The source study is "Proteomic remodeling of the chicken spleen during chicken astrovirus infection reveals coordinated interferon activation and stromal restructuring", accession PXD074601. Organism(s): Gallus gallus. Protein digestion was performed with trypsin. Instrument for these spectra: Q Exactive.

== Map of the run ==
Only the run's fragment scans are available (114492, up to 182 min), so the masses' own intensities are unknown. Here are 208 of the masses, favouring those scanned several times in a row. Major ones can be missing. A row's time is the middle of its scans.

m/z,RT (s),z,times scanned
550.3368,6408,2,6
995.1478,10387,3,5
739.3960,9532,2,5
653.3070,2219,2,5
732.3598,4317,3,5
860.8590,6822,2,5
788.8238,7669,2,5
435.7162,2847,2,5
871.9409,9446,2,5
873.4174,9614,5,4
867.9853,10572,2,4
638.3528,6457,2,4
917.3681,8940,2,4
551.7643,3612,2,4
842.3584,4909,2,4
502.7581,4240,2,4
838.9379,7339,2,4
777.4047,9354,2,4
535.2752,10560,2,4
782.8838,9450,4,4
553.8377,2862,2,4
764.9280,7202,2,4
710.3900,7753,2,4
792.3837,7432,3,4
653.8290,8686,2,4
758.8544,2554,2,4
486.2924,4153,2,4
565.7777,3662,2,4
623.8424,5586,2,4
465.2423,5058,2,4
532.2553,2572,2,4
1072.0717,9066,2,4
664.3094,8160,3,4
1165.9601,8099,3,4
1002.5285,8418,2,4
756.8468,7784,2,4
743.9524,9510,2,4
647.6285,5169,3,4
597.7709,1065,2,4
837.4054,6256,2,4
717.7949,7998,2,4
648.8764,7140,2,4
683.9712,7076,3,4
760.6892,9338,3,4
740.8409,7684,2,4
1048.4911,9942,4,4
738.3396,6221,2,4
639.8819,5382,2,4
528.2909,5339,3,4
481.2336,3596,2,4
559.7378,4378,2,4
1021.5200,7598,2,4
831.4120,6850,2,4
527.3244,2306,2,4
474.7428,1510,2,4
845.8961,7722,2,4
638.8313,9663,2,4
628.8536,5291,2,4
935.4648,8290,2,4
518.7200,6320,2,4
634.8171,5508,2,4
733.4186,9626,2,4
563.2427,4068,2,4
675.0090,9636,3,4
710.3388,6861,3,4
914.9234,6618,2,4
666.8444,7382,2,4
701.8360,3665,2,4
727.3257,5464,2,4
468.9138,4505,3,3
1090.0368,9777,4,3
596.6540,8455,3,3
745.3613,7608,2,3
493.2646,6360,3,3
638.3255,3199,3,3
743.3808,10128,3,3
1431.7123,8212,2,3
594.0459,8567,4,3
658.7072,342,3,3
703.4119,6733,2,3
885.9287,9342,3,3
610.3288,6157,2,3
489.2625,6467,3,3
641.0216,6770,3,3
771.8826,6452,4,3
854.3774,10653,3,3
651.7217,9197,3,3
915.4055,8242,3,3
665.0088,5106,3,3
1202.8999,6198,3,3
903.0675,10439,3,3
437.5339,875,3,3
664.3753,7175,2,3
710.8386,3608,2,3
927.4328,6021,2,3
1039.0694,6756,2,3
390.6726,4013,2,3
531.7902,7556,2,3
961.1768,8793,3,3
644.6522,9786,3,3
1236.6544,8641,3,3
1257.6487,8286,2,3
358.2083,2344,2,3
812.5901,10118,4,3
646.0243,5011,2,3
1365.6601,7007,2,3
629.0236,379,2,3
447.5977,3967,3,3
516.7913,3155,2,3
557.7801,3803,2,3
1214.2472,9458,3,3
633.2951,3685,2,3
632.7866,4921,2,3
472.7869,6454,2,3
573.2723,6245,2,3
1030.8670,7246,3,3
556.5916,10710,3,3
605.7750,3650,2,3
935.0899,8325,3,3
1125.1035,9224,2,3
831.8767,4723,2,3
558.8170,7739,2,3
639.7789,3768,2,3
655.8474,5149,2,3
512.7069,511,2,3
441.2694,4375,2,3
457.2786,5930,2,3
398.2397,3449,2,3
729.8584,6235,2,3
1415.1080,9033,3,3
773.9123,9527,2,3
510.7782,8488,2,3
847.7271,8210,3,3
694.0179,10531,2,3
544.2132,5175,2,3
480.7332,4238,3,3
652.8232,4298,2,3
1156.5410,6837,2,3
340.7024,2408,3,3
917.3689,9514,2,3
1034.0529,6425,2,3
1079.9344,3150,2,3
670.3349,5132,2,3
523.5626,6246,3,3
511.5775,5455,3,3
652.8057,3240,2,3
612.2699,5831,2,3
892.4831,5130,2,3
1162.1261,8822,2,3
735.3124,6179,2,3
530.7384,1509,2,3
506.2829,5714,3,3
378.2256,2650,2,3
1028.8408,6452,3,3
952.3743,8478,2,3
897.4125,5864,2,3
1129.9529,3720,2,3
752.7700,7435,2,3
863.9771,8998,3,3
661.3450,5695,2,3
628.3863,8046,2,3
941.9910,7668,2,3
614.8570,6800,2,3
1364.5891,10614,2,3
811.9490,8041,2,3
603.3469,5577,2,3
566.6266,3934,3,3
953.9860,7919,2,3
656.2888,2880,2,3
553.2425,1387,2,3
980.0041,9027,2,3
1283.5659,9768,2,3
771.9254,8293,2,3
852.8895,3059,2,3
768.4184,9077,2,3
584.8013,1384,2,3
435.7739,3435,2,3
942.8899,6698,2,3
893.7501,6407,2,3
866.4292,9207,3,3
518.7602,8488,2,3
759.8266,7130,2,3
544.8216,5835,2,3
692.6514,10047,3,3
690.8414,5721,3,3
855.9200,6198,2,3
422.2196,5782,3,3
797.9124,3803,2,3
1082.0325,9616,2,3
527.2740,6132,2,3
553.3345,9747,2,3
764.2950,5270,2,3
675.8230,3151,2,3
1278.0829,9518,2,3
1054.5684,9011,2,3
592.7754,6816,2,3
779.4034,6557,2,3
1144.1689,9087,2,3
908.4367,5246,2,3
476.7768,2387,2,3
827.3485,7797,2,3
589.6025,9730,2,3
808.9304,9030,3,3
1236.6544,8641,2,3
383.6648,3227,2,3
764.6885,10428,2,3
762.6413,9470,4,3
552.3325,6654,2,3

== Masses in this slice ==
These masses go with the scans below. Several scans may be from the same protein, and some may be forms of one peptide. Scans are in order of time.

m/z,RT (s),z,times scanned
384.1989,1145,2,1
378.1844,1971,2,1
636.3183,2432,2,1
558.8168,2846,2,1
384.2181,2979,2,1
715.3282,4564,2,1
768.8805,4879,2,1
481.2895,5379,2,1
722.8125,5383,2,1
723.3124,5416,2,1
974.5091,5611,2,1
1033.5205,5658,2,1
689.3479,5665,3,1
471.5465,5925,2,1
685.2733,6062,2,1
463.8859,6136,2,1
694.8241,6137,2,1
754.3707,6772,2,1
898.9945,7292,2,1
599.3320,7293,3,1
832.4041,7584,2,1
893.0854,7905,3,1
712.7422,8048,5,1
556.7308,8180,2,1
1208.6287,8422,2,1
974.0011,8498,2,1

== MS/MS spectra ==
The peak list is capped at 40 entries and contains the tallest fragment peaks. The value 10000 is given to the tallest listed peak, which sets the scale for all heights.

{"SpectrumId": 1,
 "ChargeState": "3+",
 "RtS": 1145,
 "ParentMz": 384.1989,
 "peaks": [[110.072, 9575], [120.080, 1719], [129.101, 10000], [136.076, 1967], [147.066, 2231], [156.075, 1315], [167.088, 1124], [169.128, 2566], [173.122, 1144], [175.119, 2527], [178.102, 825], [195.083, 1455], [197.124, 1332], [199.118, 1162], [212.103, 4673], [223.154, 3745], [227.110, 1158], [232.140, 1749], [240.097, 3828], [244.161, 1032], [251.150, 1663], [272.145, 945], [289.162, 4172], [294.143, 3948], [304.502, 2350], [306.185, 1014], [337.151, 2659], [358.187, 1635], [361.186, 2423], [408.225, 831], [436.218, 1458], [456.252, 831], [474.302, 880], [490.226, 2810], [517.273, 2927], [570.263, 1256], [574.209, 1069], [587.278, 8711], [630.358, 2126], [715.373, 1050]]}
Possible peptides: unidentified

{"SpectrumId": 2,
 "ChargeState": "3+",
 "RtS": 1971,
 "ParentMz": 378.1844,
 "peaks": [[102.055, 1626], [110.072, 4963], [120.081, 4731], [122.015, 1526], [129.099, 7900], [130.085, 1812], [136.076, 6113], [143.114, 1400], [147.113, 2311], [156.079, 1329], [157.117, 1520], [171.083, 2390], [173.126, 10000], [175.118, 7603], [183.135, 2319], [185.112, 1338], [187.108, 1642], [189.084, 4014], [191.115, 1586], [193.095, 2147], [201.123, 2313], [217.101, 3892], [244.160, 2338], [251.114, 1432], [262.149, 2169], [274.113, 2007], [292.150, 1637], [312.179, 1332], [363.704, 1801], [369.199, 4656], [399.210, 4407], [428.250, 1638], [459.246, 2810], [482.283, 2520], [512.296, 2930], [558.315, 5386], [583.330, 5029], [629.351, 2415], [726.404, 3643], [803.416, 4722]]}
Possible peptides:
1) C[Methylthio]EKPFLGHR, 99%
Protein: LIM domain-containing protein (LIMS2, A0A8V0ZQ85)
Matched peaks: {"102.055": "E immonium", "110.072": "H immonium", "120.081": "F immonium", "175.118": "y1", "312.179": "y2", "363.704": "y6 2+", "369.199": "y3", "482.283": "y4", "629.351": "y5", "726.404": "y6"}
Likely interfering peptide: LSEGYAIHSR (3+, m/z 378.20): b2 201.123, y2 262.149, y3 399.210, y4 512.296, y5 583.330, y7 803.416

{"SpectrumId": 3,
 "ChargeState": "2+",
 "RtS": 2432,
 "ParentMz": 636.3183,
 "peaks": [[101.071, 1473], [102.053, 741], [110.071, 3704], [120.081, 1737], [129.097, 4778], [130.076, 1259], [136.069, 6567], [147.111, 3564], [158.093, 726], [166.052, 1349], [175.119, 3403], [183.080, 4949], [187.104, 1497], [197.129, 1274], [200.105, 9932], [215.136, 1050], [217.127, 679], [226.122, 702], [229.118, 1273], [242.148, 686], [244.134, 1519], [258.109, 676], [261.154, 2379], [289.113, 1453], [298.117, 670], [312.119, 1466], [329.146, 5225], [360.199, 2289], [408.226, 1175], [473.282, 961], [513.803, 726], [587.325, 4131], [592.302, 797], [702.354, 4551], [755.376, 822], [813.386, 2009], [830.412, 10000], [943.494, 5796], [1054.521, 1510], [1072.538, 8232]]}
Possible peptides:
1) AQEIQDNLANR, 99%
Protein: RAD50 double strand break repair protein (RAD50, A0A8V0YV55)
Matched peaks: {"101.071": "Q immonium", "158.093": "y1-NH3", "175.119": "y1", "200.105": "b2", "242.148": "IQ internal", "258.109": "QE internal", "312.119": "b3-NH3", "329.146": "b3", "360.199": "y3", "473.282": "y4", "587.325": "y5", "702.354": "y6", "813.386": "y7-NH3", "830.412": "y7", "943.494": "y8", "1054.521": "y9-H2O", "1072.538": "y9"}

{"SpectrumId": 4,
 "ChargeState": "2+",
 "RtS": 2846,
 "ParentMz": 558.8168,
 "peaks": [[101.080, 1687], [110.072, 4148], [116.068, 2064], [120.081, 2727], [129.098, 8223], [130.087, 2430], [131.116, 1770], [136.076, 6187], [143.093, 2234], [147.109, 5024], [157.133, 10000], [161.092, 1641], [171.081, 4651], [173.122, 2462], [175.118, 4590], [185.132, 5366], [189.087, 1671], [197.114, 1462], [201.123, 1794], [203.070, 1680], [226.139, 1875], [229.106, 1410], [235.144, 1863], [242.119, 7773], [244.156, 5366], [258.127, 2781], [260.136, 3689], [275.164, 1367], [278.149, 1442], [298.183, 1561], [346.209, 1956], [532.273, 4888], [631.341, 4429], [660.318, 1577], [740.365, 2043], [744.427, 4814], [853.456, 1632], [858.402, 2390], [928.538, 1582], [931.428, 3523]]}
Possible peptides:
1) STAILVGEAQK, 99%
Protein: Methylmalonate-semialdehyde/malonate-semialdehyde dehydrogenase [acylating], mitochondrial (ALDH6A1, A0A8V0XYN4)
Matched peaks: {"130.087": "y1-NH3", "161.092": "a2", "189.087": "b2", "258.127": "y5-NH3 2+", "346.209": "y3", "532.273": "y5", "631.341": "y6", "744.427": "y7", "928.538": "y9"}

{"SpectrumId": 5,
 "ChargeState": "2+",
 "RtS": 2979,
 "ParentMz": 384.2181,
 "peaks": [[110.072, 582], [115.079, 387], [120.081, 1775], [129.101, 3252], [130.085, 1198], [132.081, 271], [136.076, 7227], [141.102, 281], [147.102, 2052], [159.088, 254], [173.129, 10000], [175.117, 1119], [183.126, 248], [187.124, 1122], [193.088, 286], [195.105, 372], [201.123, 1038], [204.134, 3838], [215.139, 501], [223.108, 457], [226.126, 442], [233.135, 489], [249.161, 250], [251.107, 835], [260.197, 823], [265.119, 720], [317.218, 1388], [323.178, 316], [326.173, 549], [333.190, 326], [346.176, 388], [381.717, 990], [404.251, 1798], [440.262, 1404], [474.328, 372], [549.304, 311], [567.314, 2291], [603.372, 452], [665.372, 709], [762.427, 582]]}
Possible peptides: none found

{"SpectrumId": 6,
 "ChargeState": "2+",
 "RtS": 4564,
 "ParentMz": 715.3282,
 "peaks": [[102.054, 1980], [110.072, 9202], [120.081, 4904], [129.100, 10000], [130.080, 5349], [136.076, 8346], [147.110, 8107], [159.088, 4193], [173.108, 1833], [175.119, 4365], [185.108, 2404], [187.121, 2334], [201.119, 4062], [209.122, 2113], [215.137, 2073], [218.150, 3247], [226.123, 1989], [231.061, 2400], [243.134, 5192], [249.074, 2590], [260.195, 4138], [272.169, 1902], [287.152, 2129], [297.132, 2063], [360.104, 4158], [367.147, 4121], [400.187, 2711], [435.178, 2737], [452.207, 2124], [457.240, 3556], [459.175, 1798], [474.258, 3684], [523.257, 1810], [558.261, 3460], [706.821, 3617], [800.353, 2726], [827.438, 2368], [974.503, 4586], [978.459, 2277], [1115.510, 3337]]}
Possible peptides:
1) QWHVEHFVC[Methylthio]AK, 99%
Protein: LIM domain-containing protein (LIMS2, A0A8V0ZQ85)
Matched peaks: {"102.054": "E immonium", "110.072": "H immonium", "120.081": "F immonium", "147.110": "y1", "218.150": "y2", "249.074": "VC[Methylthio] internal", "287.152": "a2", "297.132": "b2-H2O", "367.147": "y3", "400.187": "b6-H2O 2+", "435.178": "b3-NH3", "452.207": "b3", "523.257": "b8-H2O 2+", "558.261": "y9 2+", "706.821": "p-NH3 2+", "800.353": "b6-NH3", "978.459": "y8", "1115.510": "y9"}

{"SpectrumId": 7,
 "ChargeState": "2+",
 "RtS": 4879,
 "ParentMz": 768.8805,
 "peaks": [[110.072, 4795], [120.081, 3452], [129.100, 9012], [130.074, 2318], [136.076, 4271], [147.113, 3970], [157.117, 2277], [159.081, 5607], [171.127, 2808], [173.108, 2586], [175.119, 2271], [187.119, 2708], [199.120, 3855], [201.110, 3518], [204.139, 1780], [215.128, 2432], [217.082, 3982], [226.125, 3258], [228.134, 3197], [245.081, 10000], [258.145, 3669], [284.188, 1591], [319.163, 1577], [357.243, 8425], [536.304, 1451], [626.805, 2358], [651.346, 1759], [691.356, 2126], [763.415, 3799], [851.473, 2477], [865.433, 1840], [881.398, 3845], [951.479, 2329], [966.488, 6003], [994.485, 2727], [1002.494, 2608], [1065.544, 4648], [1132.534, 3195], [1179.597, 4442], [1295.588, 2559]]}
Possible peptides:
1) DEINVDSLDFNKK, 99%
Protein: Serine/threonine-protein phosphatase 2A 55 kDa regulatory subunit B delta isoform (PPP2R2D, Q5ZIY5)
Matched peaks: {"120.081": "F immonium", "147.113": "y1", "217.082": "a2", "245.081": "b2", "651.346": "y5", "851.473": "y7", "966.488": "y8", "1065.544": "y9", "1179.597": "y10"}

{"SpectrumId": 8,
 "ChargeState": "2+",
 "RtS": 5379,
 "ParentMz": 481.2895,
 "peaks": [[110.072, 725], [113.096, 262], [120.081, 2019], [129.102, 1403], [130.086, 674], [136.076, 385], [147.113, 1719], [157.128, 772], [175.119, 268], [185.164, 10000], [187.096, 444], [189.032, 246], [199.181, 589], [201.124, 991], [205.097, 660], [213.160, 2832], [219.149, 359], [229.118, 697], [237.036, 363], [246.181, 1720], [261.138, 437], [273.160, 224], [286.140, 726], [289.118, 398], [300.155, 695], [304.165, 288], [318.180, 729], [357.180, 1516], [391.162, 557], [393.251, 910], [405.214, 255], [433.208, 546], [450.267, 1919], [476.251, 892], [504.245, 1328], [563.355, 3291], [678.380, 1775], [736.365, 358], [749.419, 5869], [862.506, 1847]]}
Possible peptides:
1) VLADIGFVK, 99%
Protein: a variant or close relative of LIM domain-containing protein (LIMS2, A0A8V0ZQ85)
Matched peaks: {"120.081": "F immonium", "129.102": "y1-H2O", "130.086": "y1-NH3", "147.113": "y1", "185.164": "a2", "201.124": "DI-CO internal", "205.097": "GF internal", "213.160": "b2", "229.118": "DI internal", "246.181": "y2", "286.140": "DIG internal", "300.155": "LAD internal", "304.165": "GFV internal", "318.180": "IGF internal", "393.251": "y3", "433.208": "DIGF internal", "450.267": "y4", "563.355": "y5", "678.380": "y6", "749.419": "y7", "862.506": "y8"}

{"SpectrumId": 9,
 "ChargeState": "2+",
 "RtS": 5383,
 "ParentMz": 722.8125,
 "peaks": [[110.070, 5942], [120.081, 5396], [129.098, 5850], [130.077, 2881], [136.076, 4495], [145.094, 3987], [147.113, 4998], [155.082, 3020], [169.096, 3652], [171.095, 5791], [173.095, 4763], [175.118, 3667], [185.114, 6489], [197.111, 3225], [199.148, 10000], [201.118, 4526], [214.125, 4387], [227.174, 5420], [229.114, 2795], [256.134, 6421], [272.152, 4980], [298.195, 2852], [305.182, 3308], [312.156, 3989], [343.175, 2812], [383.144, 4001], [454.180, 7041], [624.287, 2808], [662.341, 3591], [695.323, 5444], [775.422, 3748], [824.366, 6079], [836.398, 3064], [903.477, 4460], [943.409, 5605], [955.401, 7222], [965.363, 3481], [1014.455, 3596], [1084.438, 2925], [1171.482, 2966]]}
Possible peptides:
1) ATTSEMEAAVASC[Methylthio]K, 99%
Protein: Methylmalonate-semialdehyde/malonate-semialdehyde dehydrogenase [acylating], mitochondrial (ALDH6A1, A0A8V0XYN4)
Matched peaks: {"147.113": "y1", "155.082": "b2-H2O", "173.095": "b2", "256.134": "b3-H2O", "383.144": "y3", "454.180": "y4", "624.287": "y6", "695.323": "y7", "824.366": "y8", "955.401": "y9", "1084.438": "y10", "1171.482": "y11"}
Likely interfering peptide: VNDTIQIDLETGK (2+, m/z 723.38): y3 305.182, y6 662.341, y7 775.422, y8 903.477

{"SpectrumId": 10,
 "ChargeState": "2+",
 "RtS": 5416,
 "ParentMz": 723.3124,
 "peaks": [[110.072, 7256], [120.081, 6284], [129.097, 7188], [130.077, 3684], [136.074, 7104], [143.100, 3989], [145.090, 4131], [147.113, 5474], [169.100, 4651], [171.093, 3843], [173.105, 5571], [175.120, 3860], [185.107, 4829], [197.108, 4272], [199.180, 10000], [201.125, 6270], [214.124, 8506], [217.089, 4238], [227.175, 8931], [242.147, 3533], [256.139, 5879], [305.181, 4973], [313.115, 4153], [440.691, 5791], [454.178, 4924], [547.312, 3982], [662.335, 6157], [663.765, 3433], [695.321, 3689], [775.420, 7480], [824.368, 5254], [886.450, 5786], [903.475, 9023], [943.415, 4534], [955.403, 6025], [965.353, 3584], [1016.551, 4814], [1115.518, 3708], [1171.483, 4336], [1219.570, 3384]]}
Possible peptides:
1) ATTSEMEAAVASC[Methylthio]K as its M+1 isotope, 90%
Protein: Methylmalonate-semialdehyde/malonate-semialdehyde dehydrogenase [acylating], mitochondrial (ALDH6A1, A0A8V0XYN4)
Matched peaks: {"147.113": "y1", "454.178": "y4", "695.321": "y7", "824.368": "y8", "955.403": "y9", "1171.483": "y11"}

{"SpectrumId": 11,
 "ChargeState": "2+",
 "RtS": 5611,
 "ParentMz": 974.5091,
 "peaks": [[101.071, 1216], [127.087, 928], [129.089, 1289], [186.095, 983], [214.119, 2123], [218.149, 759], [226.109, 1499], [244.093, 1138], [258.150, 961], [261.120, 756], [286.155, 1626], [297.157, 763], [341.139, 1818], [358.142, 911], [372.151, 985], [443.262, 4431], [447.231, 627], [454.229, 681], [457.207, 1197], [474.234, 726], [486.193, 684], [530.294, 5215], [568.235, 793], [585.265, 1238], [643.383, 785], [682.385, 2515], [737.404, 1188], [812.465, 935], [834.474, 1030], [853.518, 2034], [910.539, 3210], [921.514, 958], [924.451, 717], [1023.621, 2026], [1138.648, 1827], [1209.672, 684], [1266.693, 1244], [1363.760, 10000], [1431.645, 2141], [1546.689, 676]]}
Possible peptides:
1) VNAGDQPGADLGPLISPQAK, 99%
Protein: Methylmalonate-semialdehyde/malonate-semialdehyde dehydrogenase [acylating], mitochondrial (ALDH6A1, A0A8V0XYN4)
Matched peaks: {"101.071": "Q immonium", "214.119": "b2", "218.149": "y2", "244.093": "DQ internal", "297.157": "PQA internal", "372.151": "AGDQ internal", "443.262": "y4", "454.229": "PGADL internal", "457.207": "b5", "530.294": "y5", "568.235": "b6-NH3", "585.265": "b6", "643.383": "y6", "682.385": "y14 2+", "737.404": "y15-H2O 2+", "853.518": "y8", "910.539": "y9", "1023.621": "y10", "1138.648": "y11", "1209.672": "y12", "1266.693": "y13", "1363.760": "y14"}

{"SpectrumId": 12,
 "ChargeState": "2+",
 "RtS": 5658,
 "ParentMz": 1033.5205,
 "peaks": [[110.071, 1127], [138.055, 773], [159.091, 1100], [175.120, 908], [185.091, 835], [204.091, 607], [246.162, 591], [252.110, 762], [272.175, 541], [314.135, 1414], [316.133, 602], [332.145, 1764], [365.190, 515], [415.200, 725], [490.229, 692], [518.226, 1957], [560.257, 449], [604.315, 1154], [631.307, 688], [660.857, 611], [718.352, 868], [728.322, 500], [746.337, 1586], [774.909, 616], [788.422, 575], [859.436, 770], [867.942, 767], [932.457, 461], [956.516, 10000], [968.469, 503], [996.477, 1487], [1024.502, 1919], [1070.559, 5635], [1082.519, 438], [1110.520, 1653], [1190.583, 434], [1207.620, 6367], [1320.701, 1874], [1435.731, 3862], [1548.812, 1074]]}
Possible peptides:
1) TTEWIDIHNPATNEVVAR, 99%
Protein: Methylmalonate-semialdehyde/malonate-semialdehyde dehydrogenase [acylating], mitochondrial (ALDH6A1, A0A8V0XYN4)
Matched peaks: {"110.071": "H immonium", "159.091": "W immonium", "175.120": "y1", "185.091": "b2-H2O", "252.110": "HN internal", "314.135": "b3-H2O", "332.145": "b3", "415.200": "WID internal", "490.229": "a4", "518.226": "b4", "604.315": "y11 2+", "631.307": "b5", "660.857": "y12 2+", "728.322": "b6-H2O", "746.337": "b6", "774.909": "y14 2+", "788.422": "y7", "867.942": "y15 2+", "956.516": "y9", "996.477": "b8", "1024.502": "p-H2O 2+", "1070.559": "y10", "1082.519": "a9", "1110.520": "b9", "1190.583": "y11-NH3", "1207.620": "y11", "1320.701": "y12", "1435.731": "y13", "1548.812": "y14"}

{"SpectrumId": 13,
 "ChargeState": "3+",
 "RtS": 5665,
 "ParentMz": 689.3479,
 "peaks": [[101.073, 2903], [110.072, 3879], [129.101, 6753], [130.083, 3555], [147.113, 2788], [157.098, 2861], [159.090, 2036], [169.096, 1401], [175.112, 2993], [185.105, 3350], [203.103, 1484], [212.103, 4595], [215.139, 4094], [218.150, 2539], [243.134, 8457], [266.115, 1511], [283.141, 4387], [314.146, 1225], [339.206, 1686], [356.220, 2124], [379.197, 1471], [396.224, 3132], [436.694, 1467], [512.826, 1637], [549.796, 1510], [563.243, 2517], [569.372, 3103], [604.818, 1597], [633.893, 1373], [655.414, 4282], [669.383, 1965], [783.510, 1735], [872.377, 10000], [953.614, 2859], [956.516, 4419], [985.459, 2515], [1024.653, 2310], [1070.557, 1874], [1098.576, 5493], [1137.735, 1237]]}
Possible peptides:
1) TTEWIDIHNPATNEVVAR, 60%
2) another sequence or form, 40%
Protein: Methylmalonate-semialdehyde/malonate-semialdehyde dehydrogenase [acylating], mitochondrial (ALDH6A1, A0A8V0XYN4), if the peptide is right
Matched peaks: {"110.072": "H immonium", "159.090": "W immonium", "203.103": "b2", "956.516": "y9", "1070.557": "y10"}

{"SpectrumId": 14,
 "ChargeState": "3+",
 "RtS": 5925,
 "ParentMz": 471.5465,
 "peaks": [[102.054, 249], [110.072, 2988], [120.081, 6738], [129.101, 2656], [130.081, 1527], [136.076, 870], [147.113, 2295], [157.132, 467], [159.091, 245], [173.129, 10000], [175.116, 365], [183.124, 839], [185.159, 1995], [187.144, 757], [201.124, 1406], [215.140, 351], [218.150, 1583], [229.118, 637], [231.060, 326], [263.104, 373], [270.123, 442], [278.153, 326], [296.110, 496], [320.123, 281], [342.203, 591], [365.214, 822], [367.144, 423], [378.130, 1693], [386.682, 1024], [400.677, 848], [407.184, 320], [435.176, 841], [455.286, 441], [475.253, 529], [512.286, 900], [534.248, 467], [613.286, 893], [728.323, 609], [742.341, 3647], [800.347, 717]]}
Against scan 6, the neutral mass is about 17.02 Da lighter. Shared peaks include scan 6's y1, y2 and y3. Shifted by that mass: scan 6's b3 to 435.176.
Possible peptides:
1) [Gln->pyro-Glu]-QWHVEHFVC[Methylthio]AK, 99%
Protein: LIM domain-containing protein (LIMS2, A0A8V0ZQ85)
Matched peaks: {"102.054": "E immonium", "110.072": "H immonium", "120.081": "F immonium", "129.101": "y1-H2O", "147.113": "y1", "159.091": "W immonium", "201.124": "y2-NH3", "218.150": "y2", "270.123": "a2", "367.144": "y3", "400.677": "b6 2+", "407.184": "a3", "435.176": "b3", "534.248": "b4", "613.286": "y5", "800.347": "b6"}

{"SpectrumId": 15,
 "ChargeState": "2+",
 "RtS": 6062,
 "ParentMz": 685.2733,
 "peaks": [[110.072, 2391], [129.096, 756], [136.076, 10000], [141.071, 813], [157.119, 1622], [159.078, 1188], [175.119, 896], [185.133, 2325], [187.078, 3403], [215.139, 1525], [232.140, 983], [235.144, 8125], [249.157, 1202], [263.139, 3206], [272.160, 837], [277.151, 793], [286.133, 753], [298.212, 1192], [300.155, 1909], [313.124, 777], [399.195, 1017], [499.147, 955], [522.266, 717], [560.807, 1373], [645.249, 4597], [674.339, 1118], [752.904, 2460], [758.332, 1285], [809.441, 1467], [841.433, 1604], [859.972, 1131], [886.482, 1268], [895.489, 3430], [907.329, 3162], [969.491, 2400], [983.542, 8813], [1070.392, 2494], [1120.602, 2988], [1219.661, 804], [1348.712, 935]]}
Possible peptides:
1) GELYC[Methylthio]LPC[Methylthio]HDK, 99%
Protein: LIM domain-containing protein (LIMS2, A0A8V0ZQ85)
Matched peaks: {"110.072": "H immonium", "136.076": "Y immonium", "159.078": "a2", "272.160": "a3", "300.155": "b3", "399.195": "y3", "499.147": "PC[Methylthio]HD internal", "645.249": "y5", "758.332": "y6", "907.329": "y7", "1070.392": "y8"}
Likely interfering peptide: YVATLGVEVHPLVFHTNR (3+, m/z 684.71): y1 175.119, b2 263.139, y5 674.339, y8 983.542, y9 1120.602, y10 1219.661, y11 1348.712

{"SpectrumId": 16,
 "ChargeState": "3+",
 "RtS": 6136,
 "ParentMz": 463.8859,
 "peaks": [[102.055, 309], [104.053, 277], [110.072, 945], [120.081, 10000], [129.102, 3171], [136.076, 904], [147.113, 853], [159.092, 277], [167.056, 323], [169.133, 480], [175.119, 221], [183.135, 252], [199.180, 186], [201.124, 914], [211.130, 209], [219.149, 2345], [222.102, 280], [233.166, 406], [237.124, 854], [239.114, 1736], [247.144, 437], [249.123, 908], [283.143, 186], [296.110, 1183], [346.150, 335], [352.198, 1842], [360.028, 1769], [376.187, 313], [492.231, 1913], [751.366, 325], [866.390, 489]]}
Possible peptides:
1) FVEFDMKPVC[Methylthio]K as its M+1 isotope, 99%
Protein: LIM domain-containing protein (LIMS2, A0A8V0ZQ85)
Matched peaks: {"102.055": "E immonium", "104.053": "M immonium", "120.081": "F immonium", "129.102": "y1-H2O", "147.113": "y1", "219.149": "a2", "247.144": "b2", "296.110": "y2", "376.187": "b3", "492.231": "y4", "751.366": "y6", "866.390": "y7"}

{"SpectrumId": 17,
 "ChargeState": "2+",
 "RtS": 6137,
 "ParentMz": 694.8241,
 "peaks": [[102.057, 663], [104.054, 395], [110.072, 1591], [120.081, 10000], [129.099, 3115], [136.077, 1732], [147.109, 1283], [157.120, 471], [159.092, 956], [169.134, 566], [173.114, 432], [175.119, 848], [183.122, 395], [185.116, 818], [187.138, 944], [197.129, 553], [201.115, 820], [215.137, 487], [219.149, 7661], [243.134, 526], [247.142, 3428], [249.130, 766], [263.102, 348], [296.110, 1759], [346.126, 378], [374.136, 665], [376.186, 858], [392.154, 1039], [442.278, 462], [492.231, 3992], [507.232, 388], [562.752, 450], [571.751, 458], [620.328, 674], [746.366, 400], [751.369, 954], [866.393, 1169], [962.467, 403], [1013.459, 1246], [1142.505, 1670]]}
Possible peptides:
1) FVEFDMKPVC[Methylthio]K, 99%
Protein: LIM domain-containing protein (LIMS2, A0A8V0ZQ85)
Matched peaks: {"104.054": "M immonium", "120.081": "F immonium", "169.134": "PV-CO internal", "197.129": "PV internal", "219.149": "a2", "247.142": "b2", "263.102": "FD internal", "296.110": "y2", "346.126": "PVC[Methylthio] internal", "376.186": "b3", "492.231": "y4", "507.232": "y8 2+", "562.752": "y9-H2O 2+", "571.751": "y9 2+", "620.328": "y5", "751.369": "y6", "866.393": "y7", "1013.459": "y8", "1142.505": "y9"}

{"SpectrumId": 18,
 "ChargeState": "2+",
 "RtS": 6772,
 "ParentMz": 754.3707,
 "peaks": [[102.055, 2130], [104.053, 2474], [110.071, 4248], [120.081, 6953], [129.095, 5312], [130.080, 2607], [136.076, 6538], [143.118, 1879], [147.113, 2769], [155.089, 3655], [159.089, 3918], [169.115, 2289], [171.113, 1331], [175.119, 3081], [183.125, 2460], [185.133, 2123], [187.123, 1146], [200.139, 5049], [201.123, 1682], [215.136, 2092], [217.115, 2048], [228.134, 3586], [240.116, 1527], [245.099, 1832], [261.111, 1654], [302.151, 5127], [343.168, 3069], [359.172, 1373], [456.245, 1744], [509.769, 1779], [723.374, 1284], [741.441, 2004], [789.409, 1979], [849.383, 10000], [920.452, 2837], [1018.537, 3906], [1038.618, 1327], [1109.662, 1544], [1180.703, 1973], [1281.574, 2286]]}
Possible peptides:
1) NLMEVMSLDNNVK as its M+1 isotope, 70%
2) another sequence or form, 30%
Protein: RAD50 double strand break repair protein (RAD50, A0A8V0YV55), if the peptide is right
Matched peaks: {"102.055": "E immonium", "104.053": "M immonium", "147.113": "y1", "200.139": "a2", "228.134": "b2", "359.172": "b3", "789.409": "y7", "920.452": "y8"}

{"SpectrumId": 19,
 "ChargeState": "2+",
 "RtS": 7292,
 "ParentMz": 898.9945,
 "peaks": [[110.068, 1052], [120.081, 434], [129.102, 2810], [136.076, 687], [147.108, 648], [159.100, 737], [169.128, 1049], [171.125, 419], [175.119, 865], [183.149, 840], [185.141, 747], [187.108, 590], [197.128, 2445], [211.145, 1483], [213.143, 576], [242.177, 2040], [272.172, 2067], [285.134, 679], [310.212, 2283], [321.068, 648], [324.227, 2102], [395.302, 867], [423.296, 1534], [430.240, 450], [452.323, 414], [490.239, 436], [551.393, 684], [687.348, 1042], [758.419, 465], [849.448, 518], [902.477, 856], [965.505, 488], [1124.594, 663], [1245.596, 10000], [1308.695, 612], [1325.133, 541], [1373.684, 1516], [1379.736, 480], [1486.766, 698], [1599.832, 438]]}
Possible peptides:
1) VPILKPMDLMVEASPR as its M+1 isotope, 99%
Protein: Serine/threonine-protein phosphatase 2A 55 kDa regulatory subunit B delta isoform (PPP2R2D, Q5ZIY5)
Matched peaks: {"175.119": "y1", "183.149": "PI-CO internal", "197.128": "b2", "211.145": "PI internal", "272.172": "y2", "310.212": "b3", "324.227": "PIL internal", "395.302": "a4", "423.296": "b4", "430.240": "y4", "452.323": "PILK internal", "551.393": "b5", "687.348": "y12 2+", "902.477": "y8", "1245.596": "y11", "1373.684": "y12", "1486.766": "y13", "1599.832": "y14"}

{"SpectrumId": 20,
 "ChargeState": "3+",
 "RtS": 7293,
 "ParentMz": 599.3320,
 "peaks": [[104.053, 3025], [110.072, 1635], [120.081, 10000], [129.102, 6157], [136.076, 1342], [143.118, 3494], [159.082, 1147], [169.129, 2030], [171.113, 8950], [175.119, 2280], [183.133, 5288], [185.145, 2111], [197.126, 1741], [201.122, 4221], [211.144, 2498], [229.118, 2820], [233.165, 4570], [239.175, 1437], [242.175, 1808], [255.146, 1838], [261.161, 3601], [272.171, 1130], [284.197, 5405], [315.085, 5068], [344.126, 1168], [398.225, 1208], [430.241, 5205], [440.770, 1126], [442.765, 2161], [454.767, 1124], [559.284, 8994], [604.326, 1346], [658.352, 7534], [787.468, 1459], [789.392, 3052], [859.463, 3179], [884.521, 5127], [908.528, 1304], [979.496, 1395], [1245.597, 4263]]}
Possible peptides:
1) VPILKPMDLMVEASPR, 99%
Protein: Serine/threonine-protein phosphatase 2A 55 kDa regulatory subunit B delta isoform (PPP2R2D, Q5ZIY5)
Matched peaks: {"104.053": "M immonium", "175.119": "y1", "197.126": "b2", "255.146": "y2-NH3", "272.171": "y2", "344.126": "PMD internal", "430.241": "y4", "559.284": "y5", "658.352": "y6", "789.392": "y7", "1245.597": "y11"}

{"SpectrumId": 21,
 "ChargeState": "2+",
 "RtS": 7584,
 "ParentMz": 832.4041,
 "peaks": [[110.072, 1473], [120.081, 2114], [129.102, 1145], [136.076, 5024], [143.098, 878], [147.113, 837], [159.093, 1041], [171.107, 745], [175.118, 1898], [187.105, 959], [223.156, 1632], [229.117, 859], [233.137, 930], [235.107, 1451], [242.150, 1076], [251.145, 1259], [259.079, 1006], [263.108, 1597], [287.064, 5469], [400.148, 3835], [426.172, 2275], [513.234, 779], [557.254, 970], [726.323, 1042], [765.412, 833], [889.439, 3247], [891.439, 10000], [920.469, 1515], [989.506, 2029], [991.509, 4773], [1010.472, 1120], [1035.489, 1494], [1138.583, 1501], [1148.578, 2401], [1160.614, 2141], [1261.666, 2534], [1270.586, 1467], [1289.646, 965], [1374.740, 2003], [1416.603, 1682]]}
Possible peptides:
1) C[Methylthio]HLIIDEQPLMFR as its M+3 isotope, 90%
Protein: LIM domain-containing protein (LIMS2, A0A8V0ZQ85)
Matched peaks: {"110.072": "H immonium", "120.081": "F immonium", "175.118": "y1", "287.064": "b2", "400.148": "b3", "513.234": "b4", "920.469": "y7", "1035.489": "y8", "1148.578": "y9", "1261.666": "y10", "1374.740": "y11"}

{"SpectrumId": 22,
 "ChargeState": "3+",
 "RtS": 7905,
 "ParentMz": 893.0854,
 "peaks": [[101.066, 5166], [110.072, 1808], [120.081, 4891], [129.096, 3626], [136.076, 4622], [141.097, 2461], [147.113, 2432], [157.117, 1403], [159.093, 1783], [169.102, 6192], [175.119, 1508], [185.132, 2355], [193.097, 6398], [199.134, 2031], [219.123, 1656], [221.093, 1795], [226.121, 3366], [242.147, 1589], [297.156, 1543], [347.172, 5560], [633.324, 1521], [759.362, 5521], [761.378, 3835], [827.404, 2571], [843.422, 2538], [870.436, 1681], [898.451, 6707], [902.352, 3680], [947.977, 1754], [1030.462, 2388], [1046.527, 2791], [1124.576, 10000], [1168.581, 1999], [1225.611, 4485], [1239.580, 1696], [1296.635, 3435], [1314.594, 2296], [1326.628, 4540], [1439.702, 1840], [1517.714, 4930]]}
Possible peptides:
1) GYEN[Deamidated]GNFVGPTILANVKPNMTC[Methylthio]YK, 75%
2) GYENGN[Deamidated]FVGPTILANVKPNMTC[Methylthio]YK, 15%
Protein: Methylmalonate-semialdehyde/malonate-semialdehyde dehydrogenase [acylating], mitochondrial (ALDH6A1, A0A8V0XYN4)
Matched peaks (best match): {"120.081": "F immonium", "136.076": "Y immonium", "147.113": "y1", "193.097": "a2", "221.093": "b2", "898.451": "y16 2+", "902.352": "y7", "947.977": "y17 2+", "1030.462": "y8", "1314.594": "y11"}

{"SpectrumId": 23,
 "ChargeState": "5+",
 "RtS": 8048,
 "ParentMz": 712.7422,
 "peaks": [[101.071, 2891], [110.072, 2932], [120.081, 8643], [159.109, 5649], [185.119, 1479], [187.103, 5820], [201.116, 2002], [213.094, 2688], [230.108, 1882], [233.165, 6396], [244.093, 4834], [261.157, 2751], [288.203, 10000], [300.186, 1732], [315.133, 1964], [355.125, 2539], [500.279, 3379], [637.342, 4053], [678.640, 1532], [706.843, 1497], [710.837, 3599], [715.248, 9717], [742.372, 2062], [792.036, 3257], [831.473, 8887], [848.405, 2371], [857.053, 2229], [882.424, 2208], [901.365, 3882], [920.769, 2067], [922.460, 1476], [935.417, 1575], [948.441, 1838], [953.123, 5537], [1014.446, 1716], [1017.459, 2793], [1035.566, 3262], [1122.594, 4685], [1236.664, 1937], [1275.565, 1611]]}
Possible peptides:
1) LFQDAGAPDGTLNIIHGQHEAVNFIC[Methylthio]DHPDIR, 90%
Protein: Methylmalonate-semialdehyde/malonate-semialdehyde dehydrogenase [acylating], mitochondrial (ALDH6A1, A0A8V0XYN4)
Matched peaks: {"101.071": "Q immonium", "110.072": "H immonium", "120.081": "F immonium", "233.165": "a2", "244.093": "QD internal", "261.157": "b2", "288.203": "y2", "500.279": "y4", "637.342": "y5", "678.640": "y17 3+", "792.036": "y20 3+", "882.424": "y23 3+", "901.365": "y7", "920.769": "y24 3+", "953.123": "y25 3+", "1014.446": "y8", "1017.459": "y17 2+", "1275.565": "y10"}

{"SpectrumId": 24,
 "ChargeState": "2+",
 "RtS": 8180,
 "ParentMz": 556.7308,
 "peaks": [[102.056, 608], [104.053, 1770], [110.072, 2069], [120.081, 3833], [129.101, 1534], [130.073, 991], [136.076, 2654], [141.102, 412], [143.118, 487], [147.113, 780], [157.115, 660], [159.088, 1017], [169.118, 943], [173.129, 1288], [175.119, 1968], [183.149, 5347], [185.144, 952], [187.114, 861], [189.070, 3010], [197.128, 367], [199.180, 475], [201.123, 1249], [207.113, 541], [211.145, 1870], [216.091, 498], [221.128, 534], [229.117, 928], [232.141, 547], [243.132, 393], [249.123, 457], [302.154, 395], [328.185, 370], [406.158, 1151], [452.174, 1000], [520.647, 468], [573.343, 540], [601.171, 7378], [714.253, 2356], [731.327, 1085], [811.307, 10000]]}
Possible peptides:
1) MGIPIC[Methylthio]GAC[Methylthio]R, 99%
Protein: LIM domain-containing protein (LIMS2, A0A8V0ZQ85)
Matched peaks: {"104.053": "M immonium", "175.119": "y1", "183.149": "IP-CO internal", "189.070": "b2", "211.145": "IP internal", "302.154": "b3", "406.158": "y7 2+", "452.174": "y4", "601.171": "y5", "714.253": "y6", "811.307": "y7"}

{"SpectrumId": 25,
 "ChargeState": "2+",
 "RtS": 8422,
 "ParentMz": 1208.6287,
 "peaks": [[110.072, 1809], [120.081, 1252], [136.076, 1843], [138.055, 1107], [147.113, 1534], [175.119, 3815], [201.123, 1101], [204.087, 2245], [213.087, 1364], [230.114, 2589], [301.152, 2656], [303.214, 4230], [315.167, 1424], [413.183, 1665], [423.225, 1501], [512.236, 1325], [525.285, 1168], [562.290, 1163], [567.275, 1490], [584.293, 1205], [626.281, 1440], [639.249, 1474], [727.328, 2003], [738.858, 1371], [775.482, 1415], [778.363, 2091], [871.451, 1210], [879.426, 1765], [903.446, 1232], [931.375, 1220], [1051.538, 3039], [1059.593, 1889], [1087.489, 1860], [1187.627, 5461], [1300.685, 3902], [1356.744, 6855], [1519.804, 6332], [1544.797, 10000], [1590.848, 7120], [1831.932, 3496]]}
Possible peptides: unidentified

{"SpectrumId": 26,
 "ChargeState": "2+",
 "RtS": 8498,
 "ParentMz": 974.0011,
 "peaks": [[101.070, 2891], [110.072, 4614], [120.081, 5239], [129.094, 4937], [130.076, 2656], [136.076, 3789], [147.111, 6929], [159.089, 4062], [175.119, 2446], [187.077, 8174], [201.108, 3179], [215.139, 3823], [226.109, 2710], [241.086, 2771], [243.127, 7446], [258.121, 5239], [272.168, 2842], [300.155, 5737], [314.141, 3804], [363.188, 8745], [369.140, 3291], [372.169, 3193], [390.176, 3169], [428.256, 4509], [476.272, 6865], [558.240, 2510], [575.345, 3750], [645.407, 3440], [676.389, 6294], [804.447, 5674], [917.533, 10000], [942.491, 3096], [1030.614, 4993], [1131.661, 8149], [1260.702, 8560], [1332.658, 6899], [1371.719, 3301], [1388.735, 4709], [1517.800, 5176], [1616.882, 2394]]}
Possible peptides:
1) GEIEEQETLLQTVLSEK as its M+1 isotope, 99%
Protein: RAD50 double strand break repair protein (RAD50, A0A8V0YV55)
Matched peaks: {"101.070": "Q immonium", "147.111": "y1", "215.139": "TL internal", "300.155": "b3", "363.188": "y3", "476.272": "y4", "558.240": "b5", "575.345": "y5", "676.389": "y6", "804.447": "y7", "917.533": "y8", "1030.614": "y9", "1131.661": "y10", "1260.702": "y11", "1517.800": "y13"}

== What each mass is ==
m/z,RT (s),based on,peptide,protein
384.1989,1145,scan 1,unlabelled,-
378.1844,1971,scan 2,C[Methylthio]EKPFLGHR,LIMS2
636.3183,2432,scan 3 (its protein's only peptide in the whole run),AQEIQDNLANR,RAD50 (rests on one peptide)
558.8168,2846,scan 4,STAILVGEAQK,ALDH6A1
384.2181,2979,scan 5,unlabelled,-
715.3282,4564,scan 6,QWHVEHFVC[Methylthio]AK,LIMS2
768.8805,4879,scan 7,DEINVDSLDFNKK,PPP2R2D
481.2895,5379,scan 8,VLADIGFVK,a variant or close relative of LIMS2
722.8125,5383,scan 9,ATTSEMEAAVASC[Methylthio]K,ALDH6A1
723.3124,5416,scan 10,ATTSEMEAAVASC[Methylthio]K as its M+1 isotope,ALDH6A1
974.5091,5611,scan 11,VNAGDQPGADLGPLISPQAK,ALDH6A1
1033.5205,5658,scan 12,TTEWIDIHNPATNEVVAR,ALDH6A1
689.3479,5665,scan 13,TTEWIDIHNPATNEVVAR (uncertain),"ALDH6A1, if the peptide is right"
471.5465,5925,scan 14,[Gln->pyro-Glu]-QWHVEHFVC[Methylthio]AK,LIMS2
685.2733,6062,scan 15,GELYC[Methylthio]LPC[Methylthio]HDK,LIMS2
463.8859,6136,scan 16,FVEFDMKPVC[Methylthio]K as its M+1 isotope,LIMS2
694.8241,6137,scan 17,FVEFDMKPVC[Methylthio]K,LIMS2
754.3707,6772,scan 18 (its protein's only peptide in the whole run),NLMEVMSLDNNVK as its M+1 isotope (uncertain),"RAD50, if the peptide is right (rests on one peptide)"
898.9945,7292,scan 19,VPILKPMDLMVEASPR as its M+1 isotope,PPP2R2D
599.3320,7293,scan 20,VPILKPMDLMVEASPR,PPP2R2D
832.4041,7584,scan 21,C[Methylthio]HLIIDEQPLMFR as its M+3 isotope,LIMS2
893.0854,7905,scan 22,GYEN[Deamidated]GNFVGPTILANVKPNMTC[Methylthio]YK (uncertain),ALDH6A1
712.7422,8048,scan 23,LFQDAGAPDGTLNIIHGQHEAVNFIC[Methylthio]DHPDIR,ALDH6A1
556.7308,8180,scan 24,MGIPIC[Methylthio]GAC[Methylthio]R,LIMS2
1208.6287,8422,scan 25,unlabelled,-
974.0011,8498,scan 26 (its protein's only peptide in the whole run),GEIEEQETLLQTVLSEK as its M+1 isotope,RAD50 (rests on one peptide)

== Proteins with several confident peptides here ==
- Scans 2, 6, 8, 14, 15, 16, 17, 21 and 24: 7 peptides of LIM domain-containing protein (LIMS2, A0A8V0ZQ85) or of its close relatives.
- Scans 3 and 26: 2 peptides of RAD50 double strand break repair protein (RAD50, A0A8V0YV55). These scans cover residues 221-231 and 767-783 of its 1313 residues. Scan 18 may belong here too.
- Scans 4, 9, 10, 11, 12, 22 and 23: 6 peptides of Methylmalonate-semialdehyde/malonate-semialdehyde dehydrogenase [acylating], mitochondrial (ALDH6A1, A0A8V0XYN4). These scans cover residues 56-73, 77-90, 227-258, 324-334, 348-367 and 395-418 of its 538 residues. Scan 13 may belong here too.
- Scans 7, 19 and 20: 2 peptides of Serine/threonine-protein phosphatase 2A 55 kDa regulatory subunit B delta isoform (PPP2R2D, Q5ZIY5). These scans cover residues 158-173 and 410-422 of its 451 residues.